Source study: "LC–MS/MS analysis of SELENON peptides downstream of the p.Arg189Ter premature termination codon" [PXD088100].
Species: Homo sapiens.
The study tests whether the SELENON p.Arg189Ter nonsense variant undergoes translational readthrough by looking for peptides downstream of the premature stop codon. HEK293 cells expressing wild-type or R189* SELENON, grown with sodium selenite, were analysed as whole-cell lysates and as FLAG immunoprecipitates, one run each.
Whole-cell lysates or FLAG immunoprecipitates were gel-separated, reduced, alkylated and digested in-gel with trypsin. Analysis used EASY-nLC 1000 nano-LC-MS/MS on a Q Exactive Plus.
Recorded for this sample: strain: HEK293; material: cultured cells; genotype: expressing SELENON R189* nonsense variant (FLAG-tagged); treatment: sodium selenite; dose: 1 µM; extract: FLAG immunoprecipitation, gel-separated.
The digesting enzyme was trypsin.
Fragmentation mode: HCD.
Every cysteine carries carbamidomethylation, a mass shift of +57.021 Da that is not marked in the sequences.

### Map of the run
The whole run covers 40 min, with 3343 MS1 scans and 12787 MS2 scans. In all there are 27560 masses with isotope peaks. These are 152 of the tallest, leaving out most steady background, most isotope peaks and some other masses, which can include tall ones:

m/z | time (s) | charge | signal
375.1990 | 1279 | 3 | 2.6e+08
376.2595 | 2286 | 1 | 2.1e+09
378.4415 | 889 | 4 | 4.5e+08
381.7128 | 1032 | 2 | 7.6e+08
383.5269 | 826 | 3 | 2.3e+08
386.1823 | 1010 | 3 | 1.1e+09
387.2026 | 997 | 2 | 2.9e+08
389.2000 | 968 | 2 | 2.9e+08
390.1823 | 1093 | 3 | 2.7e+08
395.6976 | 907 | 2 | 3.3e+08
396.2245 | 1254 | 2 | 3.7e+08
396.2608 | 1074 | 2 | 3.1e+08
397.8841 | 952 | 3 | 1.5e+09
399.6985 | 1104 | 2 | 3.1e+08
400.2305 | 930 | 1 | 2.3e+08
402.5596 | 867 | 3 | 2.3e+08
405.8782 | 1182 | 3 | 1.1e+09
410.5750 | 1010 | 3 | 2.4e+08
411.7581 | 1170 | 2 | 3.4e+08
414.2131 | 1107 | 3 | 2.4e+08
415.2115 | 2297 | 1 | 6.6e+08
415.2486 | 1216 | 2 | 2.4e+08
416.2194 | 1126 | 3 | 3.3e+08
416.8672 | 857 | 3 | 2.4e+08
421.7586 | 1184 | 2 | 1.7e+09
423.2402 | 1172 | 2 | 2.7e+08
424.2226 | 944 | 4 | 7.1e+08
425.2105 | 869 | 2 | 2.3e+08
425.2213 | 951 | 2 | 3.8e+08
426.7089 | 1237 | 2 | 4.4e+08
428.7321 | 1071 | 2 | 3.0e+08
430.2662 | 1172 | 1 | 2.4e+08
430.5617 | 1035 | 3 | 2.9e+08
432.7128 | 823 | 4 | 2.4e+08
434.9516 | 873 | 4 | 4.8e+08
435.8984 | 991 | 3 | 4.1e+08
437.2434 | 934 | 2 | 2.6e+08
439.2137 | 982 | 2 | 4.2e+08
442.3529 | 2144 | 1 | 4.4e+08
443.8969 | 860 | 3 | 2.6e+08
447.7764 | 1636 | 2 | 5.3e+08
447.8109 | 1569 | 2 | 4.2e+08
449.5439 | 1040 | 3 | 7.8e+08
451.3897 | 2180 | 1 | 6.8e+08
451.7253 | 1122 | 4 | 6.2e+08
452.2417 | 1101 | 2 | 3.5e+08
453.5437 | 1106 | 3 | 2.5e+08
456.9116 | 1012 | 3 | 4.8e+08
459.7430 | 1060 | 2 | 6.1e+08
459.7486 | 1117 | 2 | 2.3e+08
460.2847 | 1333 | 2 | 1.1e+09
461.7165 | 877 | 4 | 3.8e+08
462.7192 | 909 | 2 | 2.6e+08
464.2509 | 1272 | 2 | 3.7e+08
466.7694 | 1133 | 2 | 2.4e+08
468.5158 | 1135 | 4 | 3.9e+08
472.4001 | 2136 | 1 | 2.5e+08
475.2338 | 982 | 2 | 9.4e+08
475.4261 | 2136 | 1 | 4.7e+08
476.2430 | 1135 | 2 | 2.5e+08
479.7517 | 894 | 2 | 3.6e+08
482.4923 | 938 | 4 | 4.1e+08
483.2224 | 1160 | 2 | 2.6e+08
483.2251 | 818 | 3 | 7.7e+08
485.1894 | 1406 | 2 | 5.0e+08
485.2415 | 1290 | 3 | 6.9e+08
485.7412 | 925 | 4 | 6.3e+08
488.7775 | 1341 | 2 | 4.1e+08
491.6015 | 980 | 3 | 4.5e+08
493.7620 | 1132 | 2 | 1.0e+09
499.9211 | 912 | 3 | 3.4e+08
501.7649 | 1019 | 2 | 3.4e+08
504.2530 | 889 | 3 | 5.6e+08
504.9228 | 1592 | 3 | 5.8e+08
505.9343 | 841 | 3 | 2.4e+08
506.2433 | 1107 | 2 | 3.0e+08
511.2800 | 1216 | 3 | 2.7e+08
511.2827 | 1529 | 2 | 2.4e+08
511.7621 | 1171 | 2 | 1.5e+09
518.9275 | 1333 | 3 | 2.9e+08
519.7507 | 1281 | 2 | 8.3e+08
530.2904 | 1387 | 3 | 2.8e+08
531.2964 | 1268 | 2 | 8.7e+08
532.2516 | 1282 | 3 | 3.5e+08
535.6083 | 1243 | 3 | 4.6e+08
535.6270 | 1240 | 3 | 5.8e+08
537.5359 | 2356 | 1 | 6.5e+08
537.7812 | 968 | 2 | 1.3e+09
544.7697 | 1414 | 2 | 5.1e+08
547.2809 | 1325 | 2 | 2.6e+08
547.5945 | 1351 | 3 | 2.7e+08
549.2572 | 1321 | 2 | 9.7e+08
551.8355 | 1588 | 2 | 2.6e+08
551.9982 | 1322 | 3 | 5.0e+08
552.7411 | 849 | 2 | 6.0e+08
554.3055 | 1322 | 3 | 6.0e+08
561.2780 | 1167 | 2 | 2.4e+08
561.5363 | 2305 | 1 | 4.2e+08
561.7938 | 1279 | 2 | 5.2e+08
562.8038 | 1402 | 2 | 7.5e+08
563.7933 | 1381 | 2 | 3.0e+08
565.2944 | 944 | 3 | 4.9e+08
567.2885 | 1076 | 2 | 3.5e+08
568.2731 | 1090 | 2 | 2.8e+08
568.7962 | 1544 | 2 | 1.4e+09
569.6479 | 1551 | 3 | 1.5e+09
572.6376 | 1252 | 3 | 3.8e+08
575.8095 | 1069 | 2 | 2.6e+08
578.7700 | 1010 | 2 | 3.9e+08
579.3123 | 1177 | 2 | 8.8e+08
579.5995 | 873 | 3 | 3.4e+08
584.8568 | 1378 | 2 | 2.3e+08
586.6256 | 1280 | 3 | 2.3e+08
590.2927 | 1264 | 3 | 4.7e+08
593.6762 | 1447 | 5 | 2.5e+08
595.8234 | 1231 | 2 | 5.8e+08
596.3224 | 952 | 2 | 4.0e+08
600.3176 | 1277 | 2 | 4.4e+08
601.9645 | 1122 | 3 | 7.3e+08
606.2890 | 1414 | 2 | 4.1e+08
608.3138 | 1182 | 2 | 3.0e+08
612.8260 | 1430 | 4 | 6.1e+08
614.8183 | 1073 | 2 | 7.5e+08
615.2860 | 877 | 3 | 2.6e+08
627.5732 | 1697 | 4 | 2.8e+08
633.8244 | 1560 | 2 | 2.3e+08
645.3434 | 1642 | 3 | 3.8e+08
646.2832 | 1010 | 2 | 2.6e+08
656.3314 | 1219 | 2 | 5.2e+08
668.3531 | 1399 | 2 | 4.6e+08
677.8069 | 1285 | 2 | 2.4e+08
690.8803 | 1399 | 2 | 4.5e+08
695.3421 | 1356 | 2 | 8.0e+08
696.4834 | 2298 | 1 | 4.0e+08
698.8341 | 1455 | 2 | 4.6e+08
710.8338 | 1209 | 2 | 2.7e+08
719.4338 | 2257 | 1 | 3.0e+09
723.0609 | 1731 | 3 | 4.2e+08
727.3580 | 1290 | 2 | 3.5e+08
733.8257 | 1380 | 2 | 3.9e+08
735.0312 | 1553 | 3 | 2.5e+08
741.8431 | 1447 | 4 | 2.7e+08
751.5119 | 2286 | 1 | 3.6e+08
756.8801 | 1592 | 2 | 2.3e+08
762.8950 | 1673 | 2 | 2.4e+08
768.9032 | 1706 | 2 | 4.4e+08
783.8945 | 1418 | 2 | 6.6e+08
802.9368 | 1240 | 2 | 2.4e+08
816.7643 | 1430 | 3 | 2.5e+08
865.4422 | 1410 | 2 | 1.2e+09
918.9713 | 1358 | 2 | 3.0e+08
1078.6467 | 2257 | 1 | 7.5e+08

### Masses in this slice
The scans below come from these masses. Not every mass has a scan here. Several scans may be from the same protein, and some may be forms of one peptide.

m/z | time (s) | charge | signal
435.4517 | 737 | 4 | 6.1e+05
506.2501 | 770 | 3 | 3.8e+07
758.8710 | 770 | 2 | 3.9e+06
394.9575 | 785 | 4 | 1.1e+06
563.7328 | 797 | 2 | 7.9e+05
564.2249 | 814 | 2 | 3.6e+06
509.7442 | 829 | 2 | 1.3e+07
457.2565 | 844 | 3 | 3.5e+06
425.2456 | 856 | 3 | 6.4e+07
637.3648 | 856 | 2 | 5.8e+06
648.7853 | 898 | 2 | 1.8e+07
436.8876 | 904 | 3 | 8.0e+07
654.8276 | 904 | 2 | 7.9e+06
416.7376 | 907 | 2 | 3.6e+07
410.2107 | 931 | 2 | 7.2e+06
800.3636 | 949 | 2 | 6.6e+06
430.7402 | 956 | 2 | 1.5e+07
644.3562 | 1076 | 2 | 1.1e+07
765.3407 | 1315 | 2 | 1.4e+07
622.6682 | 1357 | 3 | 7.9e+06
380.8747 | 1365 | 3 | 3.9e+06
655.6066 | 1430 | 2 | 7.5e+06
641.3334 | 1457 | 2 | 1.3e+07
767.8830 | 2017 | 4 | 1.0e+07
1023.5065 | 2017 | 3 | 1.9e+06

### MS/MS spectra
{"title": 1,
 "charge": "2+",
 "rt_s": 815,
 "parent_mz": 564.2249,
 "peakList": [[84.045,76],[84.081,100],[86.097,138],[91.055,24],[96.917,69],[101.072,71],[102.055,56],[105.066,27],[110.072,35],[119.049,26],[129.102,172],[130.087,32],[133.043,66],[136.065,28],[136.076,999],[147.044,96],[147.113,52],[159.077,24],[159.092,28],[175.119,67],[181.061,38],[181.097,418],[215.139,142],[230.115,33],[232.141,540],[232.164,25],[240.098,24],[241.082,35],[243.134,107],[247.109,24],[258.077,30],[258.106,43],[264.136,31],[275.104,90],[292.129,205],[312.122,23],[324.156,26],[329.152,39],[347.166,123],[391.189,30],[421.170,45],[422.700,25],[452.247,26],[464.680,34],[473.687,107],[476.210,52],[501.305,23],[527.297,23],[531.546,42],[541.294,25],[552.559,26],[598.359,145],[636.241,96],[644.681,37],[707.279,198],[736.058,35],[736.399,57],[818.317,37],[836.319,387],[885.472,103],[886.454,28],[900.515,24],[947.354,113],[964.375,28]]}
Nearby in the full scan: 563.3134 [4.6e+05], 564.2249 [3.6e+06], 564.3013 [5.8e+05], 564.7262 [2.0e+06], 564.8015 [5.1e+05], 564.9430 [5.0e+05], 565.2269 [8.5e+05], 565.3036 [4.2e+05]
What each peak is: 175.12 y1; 232.14 y2; 347.17 y3; 476.21 y4; 636.24 y5; 707.28 y6; 836.32 y7; 964.38 y8; 292.13 b2; 421.17 b3; 818.32 y7-H2O; 947.35 y8-NH3; 473.69 y8-H2O 2+; 275.10 b2-NH3; 264.14 a2; 230.12 internal-QE-CO; 240.10 internal-QE-H2O; 258.11 internal-QE; 84.05 immonium E-H2O; 101.07 immonium Q; 102.06 immonium E; 133.04 immonium C(cam); 136.08 immonium Y
Top candidate: YQEACEN(deam)GR (prob. 0.99)

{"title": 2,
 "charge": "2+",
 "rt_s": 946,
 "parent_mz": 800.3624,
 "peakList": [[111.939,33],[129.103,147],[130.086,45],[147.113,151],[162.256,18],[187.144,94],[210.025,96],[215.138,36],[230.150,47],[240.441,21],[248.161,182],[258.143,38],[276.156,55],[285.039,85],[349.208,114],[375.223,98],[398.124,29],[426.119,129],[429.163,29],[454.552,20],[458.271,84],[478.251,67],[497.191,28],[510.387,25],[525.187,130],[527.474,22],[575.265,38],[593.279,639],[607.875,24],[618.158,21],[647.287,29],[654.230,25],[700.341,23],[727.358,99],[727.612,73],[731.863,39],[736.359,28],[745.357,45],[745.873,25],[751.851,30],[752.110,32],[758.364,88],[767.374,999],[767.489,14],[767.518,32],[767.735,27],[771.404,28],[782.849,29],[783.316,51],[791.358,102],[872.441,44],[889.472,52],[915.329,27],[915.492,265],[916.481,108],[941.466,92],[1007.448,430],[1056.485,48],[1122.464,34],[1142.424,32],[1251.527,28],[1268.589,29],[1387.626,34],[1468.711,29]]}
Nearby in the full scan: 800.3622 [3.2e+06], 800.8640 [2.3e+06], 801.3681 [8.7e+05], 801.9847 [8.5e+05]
What each peak is: 147.11 y1; 248.16 y2; 349.21 y3; 478.25 y4; 593.28 y5; 1387.63 y12; 1007.45 b9; 1122.46 b10; 1251.53 b11; 129.10 y1-H2O; 130.09 y1-NH3; 230.15 y2-H2O; 575.27 y5-H2O; 915.49 y8-H2O; 791.36 p-H2O 2+
Top candidate: DPDDSHLNLDETTK (prob. 0.65)

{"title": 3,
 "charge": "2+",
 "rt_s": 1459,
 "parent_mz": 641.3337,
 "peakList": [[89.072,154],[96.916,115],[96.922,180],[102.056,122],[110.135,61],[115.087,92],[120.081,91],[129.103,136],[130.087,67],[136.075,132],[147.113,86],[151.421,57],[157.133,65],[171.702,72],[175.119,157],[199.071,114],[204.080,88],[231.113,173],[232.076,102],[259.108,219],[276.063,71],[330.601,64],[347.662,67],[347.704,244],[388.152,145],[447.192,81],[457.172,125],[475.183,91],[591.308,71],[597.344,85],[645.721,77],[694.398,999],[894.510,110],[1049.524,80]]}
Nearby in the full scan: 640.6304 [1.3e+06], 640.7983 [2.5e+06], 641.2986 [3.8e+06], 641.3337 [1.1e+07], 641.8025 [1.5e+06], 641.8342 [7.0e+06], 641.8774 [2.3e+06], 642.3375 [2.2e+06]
What each peak is: 175.12 y1; 597.34 y5; 694.40 y6; 347.70 y6 2+; 894.51 y8; 259.11 b2; 388.15 b3; 475.18 b4; 457.17 b4-H2O; 231.11 a2; 102.06 immonium E; 120.08 immonium F
Top candidate: (pyro)-QFESLPATHIR (prob. 0.99)

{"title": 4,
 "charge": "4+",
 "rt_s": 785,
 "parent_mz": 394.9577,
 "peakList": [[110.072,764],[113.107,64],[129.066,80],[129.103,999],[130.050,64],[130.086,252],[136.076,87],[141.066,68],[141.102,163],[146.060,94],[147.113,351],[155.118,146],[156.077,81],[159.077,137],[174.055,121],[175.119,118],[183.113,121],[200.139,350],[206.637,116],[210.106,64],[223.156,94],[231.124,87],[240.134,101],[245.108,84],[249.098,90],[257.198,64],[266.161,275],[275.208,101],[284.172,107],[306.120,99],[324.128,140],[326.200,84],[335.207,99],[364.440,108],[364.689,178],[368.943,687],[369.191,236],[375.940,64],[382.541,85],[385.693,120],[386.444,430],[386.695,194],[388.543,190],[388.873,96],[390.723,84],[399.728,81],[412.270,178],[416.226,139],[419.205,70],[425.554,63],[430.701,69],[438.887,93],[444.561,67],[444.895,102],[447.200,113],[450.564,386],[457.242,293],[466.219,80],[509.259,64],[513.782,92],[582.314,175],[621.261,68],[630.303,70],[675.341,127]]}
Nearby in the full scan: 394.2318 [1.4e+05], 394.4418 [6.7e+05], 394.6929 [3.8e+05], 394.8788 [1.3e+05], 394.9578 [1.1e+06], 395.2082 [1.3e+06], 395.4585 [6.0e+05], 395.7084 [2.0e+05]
What each peak is: 147.11 y1; 275.21 y2; 412.27 y3; 206.64 y3 2+; 335.21 y5 2+; 399.73 y6 2+; 457.24 y7 2+; 513.78 y8 2+; 582.31 y9 2+; 388.54 y9 3+; 675.34 y11 2+; 450.56 y11 3+; 129.10 y1-H2O; 130.09 y1-NH3; 257.20 y2-H2O; 326.20 y5-H2O 2+; 390.72 y6-H2O 2+; 200.14 a2; 306.12 internal-GEH-H2O; 324.13 internal-GEH; 110.07 immonium H
Top candidate: NLGEHIDEEKHKK (prob. 0.99)

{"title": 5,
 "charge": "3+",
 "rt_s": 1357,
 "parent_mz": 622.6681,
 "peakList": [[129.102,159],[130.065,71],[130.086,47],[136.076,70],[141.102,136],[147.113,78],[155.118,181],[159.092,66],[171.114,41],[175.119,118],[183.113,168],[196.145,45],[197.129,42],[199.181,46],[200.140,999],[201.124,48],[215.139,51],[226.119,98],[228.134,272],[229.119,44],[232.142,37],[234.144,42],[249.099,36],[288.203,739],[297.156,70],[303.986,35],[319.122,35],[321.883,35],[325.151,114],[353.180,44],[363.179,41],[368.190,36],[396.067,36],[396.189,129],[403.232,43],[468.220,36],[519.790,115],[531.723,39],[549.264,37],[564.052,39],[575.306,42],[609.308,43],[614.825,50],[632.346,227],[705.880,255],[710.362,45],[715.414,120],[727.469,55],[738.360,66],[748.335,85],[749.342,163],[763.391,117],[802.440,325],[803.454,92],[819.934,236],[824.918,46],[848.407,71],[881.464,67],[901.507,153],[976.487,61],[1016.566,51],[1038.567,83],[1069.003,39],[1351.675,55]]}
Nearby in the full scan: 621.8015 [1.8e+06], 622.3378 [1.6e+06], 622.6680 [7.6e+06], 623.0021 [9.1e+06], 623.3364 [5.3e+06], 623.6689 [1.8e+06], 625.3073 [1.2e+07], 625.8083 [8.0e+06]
What each peak is: 175.12 y1; 288.20 y2; 403.23 y3; 715.41 y6; 802.44 y7; 901.51 y8; 1038.57 y9; 519.79 y9 2+; 632.35 y11 2+; 705.88 y12 2+; 763.39 y13 2+; 819.93 y14 2+; 228.13 b2; 575.31 y10-NH3 2+; 200.14 a2; 201.12 internal-LD-CO; 226.12 internal-PQ; 229.12 internal-LD; 363.18 internal-PQH
Top candidate: NILDFPQHVSPSKDIR (prob. 0.99)

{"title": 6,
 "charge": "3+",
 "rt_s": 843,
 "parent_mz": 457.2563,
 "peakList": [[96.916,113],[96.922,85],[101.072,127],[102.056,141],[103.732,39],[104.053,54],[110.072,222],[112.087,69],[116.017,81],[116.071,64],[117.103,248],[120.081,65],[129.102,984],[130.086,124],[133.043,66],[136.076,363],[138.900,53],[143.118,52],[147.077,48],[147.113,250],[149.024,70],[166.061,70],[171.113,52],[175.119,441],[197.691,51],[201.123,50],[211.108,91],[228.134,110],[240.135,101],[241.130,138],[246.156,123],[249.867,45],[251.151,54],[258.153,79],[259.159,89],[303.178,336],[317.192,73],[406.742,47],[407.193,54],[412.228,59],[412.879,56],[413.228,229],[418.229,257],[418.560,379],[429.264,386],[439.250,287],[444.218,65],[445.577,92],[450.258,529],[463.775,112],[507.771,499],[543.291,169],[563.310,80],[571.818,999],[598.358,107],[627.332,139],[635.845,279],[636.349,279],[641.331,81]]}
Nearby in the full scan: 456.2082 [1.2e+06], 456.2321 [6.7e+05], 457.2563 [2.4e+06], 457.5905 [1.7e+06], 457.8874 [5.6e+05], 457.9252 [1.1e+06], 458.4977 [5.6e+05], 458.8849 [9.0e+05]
What each peak is: 175.12 y1; 246.16 y2; 317.19 y3; 543.29 y5; 406.74 y7 2+; 450.26 y8 2+; 507.77 y9 2+; 571.82 y10 2+; 635.85 y11 2+; 228.13 b2; 563.31 y10-NH3 2+; 627.33 y11-NH3 2+; 211.11 b2-NH3; 101.07 immonium Q; 102.06 immonium E; 112.09 immonium R-NH3; 636.35 y11 2+ 13C
Top candidate: VQKDSLRPEAAR (prob. 0.99)

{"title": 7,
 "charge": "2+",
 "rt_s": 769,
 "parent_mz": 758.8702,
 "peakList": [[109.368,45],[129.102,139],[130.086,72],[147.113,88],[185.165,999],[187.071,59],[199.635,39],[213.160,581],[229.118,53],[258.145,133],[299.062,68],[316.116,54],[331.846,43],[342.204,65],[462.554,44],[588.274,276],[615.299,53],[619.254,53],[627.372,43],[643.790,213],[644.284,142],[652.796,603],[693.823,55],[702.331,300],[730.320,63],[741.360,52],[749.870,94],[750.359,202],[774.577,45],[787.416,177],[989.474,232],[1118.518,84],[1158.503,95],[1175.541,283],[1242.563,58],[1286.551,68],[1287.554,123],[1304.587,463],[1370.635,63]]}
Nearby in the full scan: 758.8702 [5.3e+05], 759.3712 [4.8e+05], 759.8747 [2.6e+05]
What each peak is: 147.11 y1; 787.42 y6; 989.47 y8; 1118.52 y9; 1175.54 y10; 588.27 y10 2+; 1304.59 y11; 652.80 y11 2+; 702.33 y12 2+; 213.16 b2; 342.20 b3; 615.30 b6; 730.32 b7; 1242.56 b11; 1370.64 b12; 129.10 y1-H2O; 130.09 y1-NH3; 258.15 y2-NH3; 1158.50 y10-NH3; 1287.55 y11-NH3; 643.79 y11-H2O 2+; 644.28 y11-NH3 2+; 693.82 y12-NH3 2+; 185.17 a2; 749.87 p-H2O 2+; 750.36 p-NH3 2+; 187.07 internal-EG; 229.12 internal-VE; 316.12 internal-EGE
Top candidate: LVEGESDNRNQQK (prob. 0.99)

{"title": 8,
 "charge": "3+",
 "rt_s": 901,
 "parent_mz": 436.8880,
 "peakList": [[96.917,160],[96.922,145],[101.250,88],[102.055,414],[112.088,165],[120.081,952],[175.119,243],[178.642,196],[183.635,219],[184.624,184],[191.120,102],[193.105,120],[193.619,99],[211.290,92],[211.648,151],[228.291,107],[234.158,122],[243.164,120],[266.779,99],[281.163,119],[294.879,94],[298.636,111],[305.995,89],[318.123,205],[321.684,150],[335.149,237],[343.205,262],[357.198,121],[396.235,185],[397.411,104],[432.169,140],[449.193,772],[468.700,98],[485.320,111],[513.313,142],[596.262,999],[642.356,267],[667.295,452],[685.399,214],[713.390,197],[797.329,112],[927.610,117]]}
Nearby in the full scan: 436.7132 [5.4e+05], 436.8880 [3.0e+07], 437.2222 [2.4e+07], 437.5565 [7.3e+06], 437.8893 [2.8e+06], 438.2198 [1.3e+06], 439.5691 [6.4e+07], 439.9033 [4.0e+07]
What each peak is: 175.12 y1; 335.15 y2; 449.19 y3; 596.26 y4; 298.64 y4 2+; 667.30 y5; 513.31 b4; 642.36 b5; 321.68 b5 2+; 713.39 b6; 357.20 b6 2+; 318.12 y2-NH3; 432.17 y3-NH3; 183.64 b3-H2O 2+; 485.32 a4; 685.40 a6; 102.06 immonium E; 112.09 immonium R-NH3; 120.08 immonium F
Top candidate: RKVEEAFNCR (prob. 0.99)

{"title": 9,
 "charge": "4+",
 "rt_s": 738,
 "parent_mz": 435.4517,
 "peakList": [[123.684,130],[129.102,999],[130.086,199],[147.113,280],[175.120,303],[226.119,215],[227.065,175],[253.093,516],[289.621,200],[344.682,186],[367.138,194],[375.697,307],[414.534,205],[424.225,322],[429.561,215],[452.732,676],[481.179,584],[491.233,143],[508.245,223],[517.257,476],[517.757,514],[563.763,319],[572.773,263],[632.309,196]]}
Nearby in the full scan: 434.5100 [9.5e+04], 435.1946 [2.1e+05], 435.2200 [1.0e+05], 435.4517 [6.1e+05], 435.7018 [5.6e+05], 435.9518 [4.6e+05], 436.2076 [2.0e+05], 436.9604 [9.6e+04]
What each peak is: 175.12 y1; 130.09 y3 3+; 375.70 y7 2+; 424.23 y8 2+; 452.73 y9 2+; 517.26 y10 2+; 253.09 b2; 367.14 b3; 481.18 b4; 289.62 b5 2+; 632.31 y6-NH3; 508.25 y10-H2O 2+; 572.77 y11-NH3 2+; 226.12 internal-PQ; 517.76 y10 2+ 13C
Top candidate: DHNNPQEGPTSSSGRR (prob. 0.99)

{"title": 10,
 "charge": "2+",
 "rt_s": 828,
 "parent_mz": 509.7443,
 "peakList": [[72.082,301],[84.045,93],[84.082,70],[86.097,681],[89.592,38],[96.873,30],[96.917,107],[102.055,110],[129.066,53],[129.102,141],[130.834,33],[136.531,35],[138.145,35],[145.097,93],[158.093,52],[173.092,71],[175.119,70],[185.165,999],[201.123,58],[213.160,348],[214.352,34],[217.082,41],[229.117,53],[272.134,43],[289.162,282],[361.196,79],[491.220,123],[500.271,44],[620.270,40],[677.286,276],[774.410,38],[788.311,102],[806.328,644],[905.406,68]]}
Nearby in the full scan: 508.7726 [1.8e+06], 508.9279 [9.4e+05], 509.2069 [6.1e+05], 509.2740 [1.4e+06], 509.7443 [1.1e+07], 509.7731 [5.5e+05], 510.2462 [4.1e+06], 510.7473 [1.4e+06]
Compared with scan 7, this peptide measures about 498.25 Da lighter. Shared peaks include scan 7's b2. Moved by the same mass: that scan's y6 to 289.16 (y2 here), y8 to 491.22 (y4 here), y9 to 620.27 (y5 here), y10 to 677.29 (y6 here), y11 to 806.33 (y7 here).
What each peak is: 175.12 y1; 289.16 y2; 491.22 y4; 620.27 y5; 677.29 y6; 806.33 y7; 905.41 y8; 213.16 b2; 158.09 y1-NH3; 272.13 y2-NH3; 788.31 y7-H2O; 185.17 a2; 201.12 internal-VE-CO; 217.08 internal-ES; 229.12 internal-VE; 72.08 immonium V; 84.05 immonium E-H2O; 86.10 immonium L/I; 102.06 immonium E
Top candidate: LVEGESDNR (prob. 0.99)

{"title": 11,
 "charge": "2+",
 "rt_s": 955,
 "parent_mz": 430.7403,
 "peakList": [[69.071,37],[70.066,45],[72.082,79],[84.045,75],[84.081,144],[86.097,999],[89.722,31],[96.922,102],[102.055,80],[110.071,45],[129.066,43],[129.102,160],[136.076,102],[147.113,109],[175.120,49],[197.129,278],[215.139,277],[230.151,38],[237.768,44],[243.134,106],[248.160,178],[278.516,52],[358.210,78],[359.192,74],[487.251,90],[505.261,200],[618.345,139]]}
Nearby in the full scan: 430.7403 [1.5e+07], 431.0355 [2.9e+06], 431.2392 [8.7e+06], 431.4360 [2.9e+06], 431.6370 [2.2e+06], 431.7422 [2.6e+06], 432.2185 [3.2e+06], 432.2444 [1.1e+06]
What each peak is: 147.11 y1; 248.16 y2; 505.26 y4; 618.35 y5; 243.13 b2; 129.10 y1-H2O; 230.15 y2-H2O; 358.21 y3-H2O; 359.19 y3-NH3; 487.25 y4-H2O; 102.06 a1; 215.14 a2; 84.05 immonium E-H2O; 84.08 immonium K-NH3; 86.10 immonium L/I
Top candidate: ELIEQTK (prob. 0.90)

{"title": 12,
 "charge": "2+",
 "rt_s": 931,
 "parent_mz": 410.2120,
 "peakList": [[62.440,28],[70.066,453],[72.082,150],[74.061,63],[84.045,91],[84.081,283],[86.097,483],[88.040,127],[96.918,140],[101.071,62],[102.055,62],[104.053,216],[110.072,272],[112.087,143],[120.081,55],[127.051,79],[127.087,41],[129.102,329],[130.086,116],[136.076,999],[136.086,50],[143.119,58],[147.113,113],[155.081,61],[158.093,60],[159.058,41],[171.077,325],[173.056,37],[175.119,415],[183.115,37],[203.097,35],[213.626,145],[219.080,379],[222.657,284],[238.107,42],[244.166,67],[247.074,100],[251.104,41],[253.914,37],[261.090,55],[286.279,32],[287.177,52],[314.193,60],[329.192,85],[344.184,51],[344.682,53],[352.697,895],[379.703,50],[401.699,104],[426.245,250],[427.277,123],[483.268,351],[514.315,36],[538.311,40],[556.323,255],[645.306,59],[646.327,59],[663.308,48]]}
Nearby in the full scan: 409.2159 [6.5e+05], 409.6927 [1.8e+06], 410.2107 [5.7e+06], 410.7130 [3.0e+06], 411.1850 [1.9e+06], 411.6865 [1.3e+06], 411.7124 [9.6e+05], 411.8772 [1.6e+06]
What each peak is: none
Top candidate: unidentified

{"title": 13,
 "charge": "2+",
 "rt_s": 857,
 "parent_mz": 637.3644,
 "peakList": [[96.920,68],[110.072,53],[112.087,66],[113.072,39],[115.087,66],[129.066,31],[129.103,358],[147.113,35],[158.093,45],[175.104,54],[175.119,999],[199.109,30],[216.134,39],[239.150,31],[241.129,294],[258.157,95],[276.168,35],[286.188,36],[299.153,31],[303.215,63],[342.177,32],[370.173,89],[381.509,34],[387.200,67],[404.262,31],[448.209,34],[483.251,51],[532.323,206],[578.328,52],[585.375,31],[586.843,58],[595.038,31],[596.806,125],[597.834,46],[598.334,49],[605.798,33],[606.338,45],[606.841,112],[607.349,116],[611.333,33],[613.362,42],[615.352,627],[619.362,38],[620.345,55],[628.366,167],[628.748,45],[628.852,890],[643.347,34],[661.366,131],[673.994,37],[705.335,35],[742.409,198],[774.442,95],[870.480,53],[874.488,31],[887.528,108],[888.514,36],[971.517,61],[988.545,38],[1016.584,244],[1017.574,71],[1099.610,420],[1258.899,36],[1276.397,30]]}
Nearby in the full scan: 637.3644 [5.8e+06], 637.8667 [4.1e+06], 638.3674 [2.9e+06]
What each peak is: 175.12 y1; 303.22 y2; 404.26 y3; 532.32 y4; 661.37 y5; 774.44 y6; 887.53 y7; 1016.58 y8; 586.84 y9 2+; 258.16 b2; 387.20 b3; 613.36 b5; 742.41 b6; 870.48 b7; 971.52 b8; 1099.61 b9; 158.09 y1-NH3; 286.19 y2-NH3; 643.35 y5-H2O; 578.33 y9-NH3 2+; 241.13 b2-NH3; 370.17 b3-NH3; 483.25 b4-NH3; 585.38 a5; 628.37 p-H2O 2+; 628.85 p-NH3 2+; 112.09 immonium R-NH3
Top candidate: TRELIEQTKR (prob. 0.99)

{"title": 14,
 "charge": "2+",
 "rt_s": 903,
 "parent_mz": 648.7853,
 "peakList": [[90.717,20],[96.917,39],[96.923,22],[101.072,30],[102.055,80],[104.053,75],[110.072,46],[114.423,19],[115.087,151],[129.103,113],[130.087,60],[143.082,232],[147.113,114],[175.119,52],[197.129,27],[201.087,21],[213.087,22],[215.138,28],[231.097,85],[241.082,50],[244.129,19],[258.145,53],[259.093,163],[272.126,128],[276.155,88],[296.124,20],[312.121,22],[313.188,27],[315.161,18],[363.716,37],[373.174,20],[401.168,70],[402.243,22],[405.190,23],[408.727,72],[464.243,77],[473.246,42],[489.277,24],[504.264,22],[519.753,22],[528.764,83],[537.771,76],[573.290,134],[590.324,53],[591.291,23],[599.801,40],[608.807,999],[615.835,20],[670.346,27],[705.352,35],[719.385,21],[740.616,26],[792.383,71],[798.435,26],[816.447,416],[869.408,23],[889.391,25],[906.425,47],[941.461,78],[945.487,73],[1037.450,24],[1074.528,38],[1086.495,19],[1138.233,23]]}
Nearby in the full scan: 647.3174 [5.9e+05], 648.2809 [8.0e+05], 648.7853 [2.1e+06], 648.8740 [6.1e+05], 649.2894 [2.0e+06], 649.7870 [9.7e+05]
What each peak is: 175.12 y1; 402.24 y3; 489.28 y4; 590.32 y5; 705.35 y6; 792.38 y7; 906.43 y8; 259.09 b2; 889.39 y8-NH3; 241.08 b2-H2O; 102.06 a1; 231.10 a2; 101.07 immonium Q; 104.05 immonium M
Top candidate: EEMNSDTSVQR with an M+1 precursor (prob. 0.98)

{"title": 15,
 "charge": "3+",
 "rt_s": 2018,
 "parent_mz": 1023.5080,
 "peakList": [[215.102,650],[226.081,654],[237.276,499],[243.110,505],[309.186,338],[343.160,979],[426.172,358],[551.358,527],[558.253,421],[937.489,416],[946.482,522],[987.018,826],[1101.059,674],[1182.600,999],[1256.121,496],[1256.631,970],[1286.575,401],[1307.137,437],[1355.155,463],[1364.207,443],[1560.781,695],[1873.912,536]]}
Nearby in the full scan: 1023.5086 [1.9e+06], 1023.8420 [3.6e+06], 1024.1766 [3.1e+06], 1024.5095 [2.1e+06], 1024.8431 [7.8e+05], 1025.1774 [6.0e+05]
What each peak is: 551.36 y4; 1560.78 y14; 1873.91 y17; 937.49 y17 2+; 987.02 y18 2+; 1101.06 y20 2+; 1182.60 y21 2+; 1256.12 y22 2+; 215.10 b2; 343.16 b3; 558.25 b5; 1355.16 y24-NH3 2+; 243.11 internal-QN; 1256.63 y22 2+ 13C
Top candidate: DVQNTFYDIVAELGAMEHAQAVDYIKK (prob. 0.90)

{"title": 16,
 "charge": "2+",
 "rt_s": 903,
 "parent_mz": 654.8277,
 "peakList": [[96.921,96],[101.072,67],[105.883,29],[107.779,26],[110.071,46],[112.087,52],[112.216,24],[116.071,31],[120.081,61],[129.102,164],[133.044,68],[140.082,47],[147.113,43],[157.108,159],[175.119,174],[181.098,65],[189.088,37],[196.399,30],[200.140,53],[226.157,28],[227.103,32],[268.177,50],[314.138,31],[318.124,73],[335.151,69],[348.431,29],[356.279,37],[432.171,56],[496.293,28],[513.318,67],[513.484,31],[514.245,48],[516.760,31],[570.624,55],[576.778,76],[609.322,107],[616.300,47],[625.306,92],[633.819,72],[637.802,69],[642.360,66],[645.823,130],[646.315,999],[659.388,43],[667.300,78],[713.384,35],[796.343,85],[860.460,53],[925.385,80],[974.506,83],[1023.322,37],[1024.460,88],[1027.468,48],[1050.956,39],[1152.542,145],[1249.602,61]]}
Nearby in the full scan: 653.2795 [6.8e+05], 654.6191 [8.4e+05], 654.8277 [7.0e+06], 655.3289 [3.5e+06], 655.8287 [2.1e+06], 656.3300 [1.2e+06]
The same neutral mass as scan 8, in a different charge state and at about the same time. Shared peaks include that scan's b4, b5, y1, y2 and y5.
What each peak is: 175.12 y1; 335.15 y2; 667.30 y5; 796.34 y6; 925.39 y7; 1024.46 y8; 1152.54 y9; 576.78 y9 2+; 513.32 b4; 642.36 b5; 860.46 b7; 974.51 b8; 157.11 y1-H2O; 318.12 y2-NH3; 432.17 y3-NH3; 268.18 b2-NH3; 496.29 b4-NH3; 356.28 a3; 645.82 p-H2O 2+; 646.32 p-NH3 2+; 112.09 immonium R-NH3; 120.08 immonium F; 133.04 immonium C(cam)
Top candidate: RKVEEAFNCR (prob. 0.99)

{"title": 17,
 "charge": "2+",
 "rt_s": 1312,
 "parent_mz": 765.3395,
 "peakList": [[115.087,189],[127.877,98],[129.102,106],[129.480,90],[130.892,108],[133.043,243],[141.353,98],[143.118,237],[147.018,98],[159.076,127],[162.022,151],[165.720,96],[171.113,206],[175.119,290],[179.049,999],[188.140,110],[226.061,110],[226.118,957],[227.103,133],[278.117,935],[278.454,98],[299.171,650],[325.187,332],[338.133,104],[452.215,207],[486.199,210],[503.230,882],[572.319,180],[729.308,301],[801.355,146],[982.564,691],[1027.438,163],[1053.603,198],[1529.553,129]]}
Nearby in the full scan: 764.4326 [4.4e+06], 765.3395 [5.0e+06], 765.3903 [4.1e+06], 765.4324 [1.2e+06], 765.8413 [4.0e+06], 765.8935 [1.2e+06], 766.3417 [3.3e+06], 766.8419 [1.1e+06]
What each peak is: 179.05 y1; 278.12 y2; 503.23 y4; 171.11 b2; 299.17 b3; 801.36 b8; 486.20 y4-NH3; 143.12 a2; 226.12 internal-PQ; 227.10 internal-EP; 325.19 internal-PQV; 452.22 internal-PEPQ; 133.04 immonium C(cam)
Top candidate: GLQVGGCEPEPQVC (prob. 0.90)

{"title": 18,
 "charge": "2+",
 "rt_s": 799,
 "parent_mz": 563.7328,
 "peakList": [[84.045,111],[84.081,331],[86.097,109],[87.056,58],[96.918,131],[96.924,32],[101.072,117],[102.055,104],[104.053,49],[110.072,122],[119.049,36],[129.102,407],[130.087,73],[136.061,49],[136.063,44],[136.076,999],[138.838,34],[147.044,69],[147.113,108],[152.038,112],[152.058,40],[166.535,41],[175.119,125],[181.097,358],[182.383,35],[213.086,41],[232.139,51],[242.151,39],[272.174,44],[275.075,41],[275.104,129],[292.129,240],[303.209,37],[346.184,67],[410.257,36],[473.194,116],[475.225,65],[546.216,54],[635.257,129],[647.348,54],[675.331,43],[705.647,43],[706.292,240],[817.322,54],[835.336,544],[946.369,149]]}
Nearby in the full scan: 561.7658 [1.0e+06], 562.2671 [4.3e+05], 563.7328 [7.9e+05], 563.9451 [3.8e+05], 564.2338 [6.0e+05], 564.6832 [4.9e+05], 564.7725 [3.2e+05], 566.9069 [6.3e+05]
Against scan 1, the neutral mass is about 0.98 Da lighter. Recurring here: that scan's b2, y1 and y2. Moved by the same mass: scan 1's y3 to 346.18, y4 to 475.23, y5 to 635.26, y6 to 706.29, y7 to 835.34.
What each peak is: 175.12 y1; 232.14 y2; 346.18 y3; 475.23 y4; 635.26 y5; 706.29 y6; 835.34 y7; 292.13 b2; 817.32 y7-H2O; 946.37 y8-NH3; 473.19 y8-H2O 2+; 275.10 b2-NH3; 84.05 immonium E-H2O; 87.06 immonium N; 101.07 immonium Q; 102.06 immonium E; 136.08 immonium Y
Top candidate: YQEACENGR (prob. 0.99)

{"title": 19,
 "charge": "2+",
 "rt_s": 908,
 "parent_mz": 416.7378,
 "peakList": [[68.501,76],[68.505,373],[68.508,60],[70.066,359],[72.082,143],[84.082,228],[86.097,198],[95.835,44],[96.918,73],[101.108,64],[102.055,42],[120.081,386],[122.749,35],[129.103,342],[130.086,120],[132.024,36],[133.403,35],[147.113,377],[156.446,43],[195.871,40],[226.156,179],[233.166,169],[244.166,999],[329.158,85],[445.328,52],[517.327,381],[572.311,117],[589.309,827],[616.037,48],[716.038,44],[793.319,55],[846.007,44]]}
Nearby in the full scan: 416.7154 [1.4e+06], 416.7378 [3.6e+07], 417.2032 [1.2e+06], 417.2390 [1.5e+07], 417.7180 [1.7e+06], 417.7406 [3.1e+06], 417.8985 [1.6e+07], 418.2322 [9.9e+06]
What each peak is: 147.11 y1; 244.17 y2; 572.31 y5; 589.31 b5; 129.10 y1-H2O; 130.09 y1-NH3; 226.16 y2-H2O; 233.17 a2; 329.16 internal-GRD; 70.07 immonium P; 84.08 immonium K-NH3; 86.10 immonium L/I; 101.11 immonium K; 120.08 immonium F
Top candidate: FLGRDPK (prob. 0.85)

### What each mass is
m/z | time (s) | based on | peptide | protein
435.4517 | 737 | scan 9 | DHNNPQEGPTSSSGRR | RNASEL
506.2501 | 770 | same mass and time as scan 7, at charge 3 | LVEGESDNRNQQK | MTA2
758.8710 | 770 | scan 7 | LVEGESDNRNQQK | MTA2
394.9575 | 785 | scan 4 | NLGEHIDEEKHKK | RNASEL
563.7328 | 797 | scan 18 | YQEACENGR | ERCC2
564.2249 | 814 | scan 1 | YQEACEN(deam)GR | ERCC2
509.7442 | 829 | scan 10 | LVEGESDNR | MTA2
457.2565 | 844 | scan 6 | VQKDSLRPEAAR | THOP1
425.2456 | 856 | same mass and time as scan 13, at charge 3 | TRELIEQTKR | THOP1
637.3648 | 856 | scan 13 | TRELIEQTKR | THOP1
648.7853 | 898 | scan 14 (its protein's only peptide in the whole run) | EEMNSDTSVQR with an M+1 precursor | ALKBH8 (rests on one peptide)
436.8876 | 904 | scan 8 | RKVEEAFNCR | THOP1
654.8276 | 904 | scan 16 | RKVEEAFNCR | THOP1
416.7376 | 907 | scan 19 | FLGRDPK | THOP1
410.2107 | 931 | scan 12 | no label | -
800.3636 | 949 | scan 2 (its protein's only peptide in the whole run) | DPDDSHLNLDETTK (uncertain) | BRD9, if the peptide is right (rests on one peptide)
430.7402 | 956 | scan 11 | ELIEQTK | THOP1
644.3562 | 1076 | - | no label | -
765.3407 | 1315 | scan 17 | GLQVGGCEPEPQVC | THOP1
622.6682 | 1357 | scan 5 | NILDFPQHVSPSKDIR | THOP1
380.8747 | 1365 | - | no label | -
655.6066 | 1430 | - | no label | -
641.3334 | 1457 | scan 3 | (pyro)-QFESLPATHIR | MTA2
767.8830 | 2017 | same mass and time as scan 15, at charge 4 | DVQNTFYDIVAELGAMEHAQAVDYIKK | POR
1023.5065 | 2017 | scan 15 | DVQNTFYDIVAELGAMEHAQAVDYIKK | POR

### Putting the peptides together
- Scans 3, 7 and 10: 3 peptides of Metastasis-associated protein MTA2 (MTA2, O94776). These scans cover residues 93-103 and 161-173 of its 668 residues.
- Scans 4 and 9: 2 peptides of 2-5A-dependent ribonuclease (RNASEL, Q05823). These scans cover residues 5-20 and 668-680 of its 741 residues.
- Scans 5, 6, 8, 11, 13, 16, 17 and 19: 7 peptides of Thimet oligopeptidase (THOP1, P52888). These scans cover residues 37-46, 80-95, 129-140, 238-247, 661-667 and 676-689 of its 689 residues.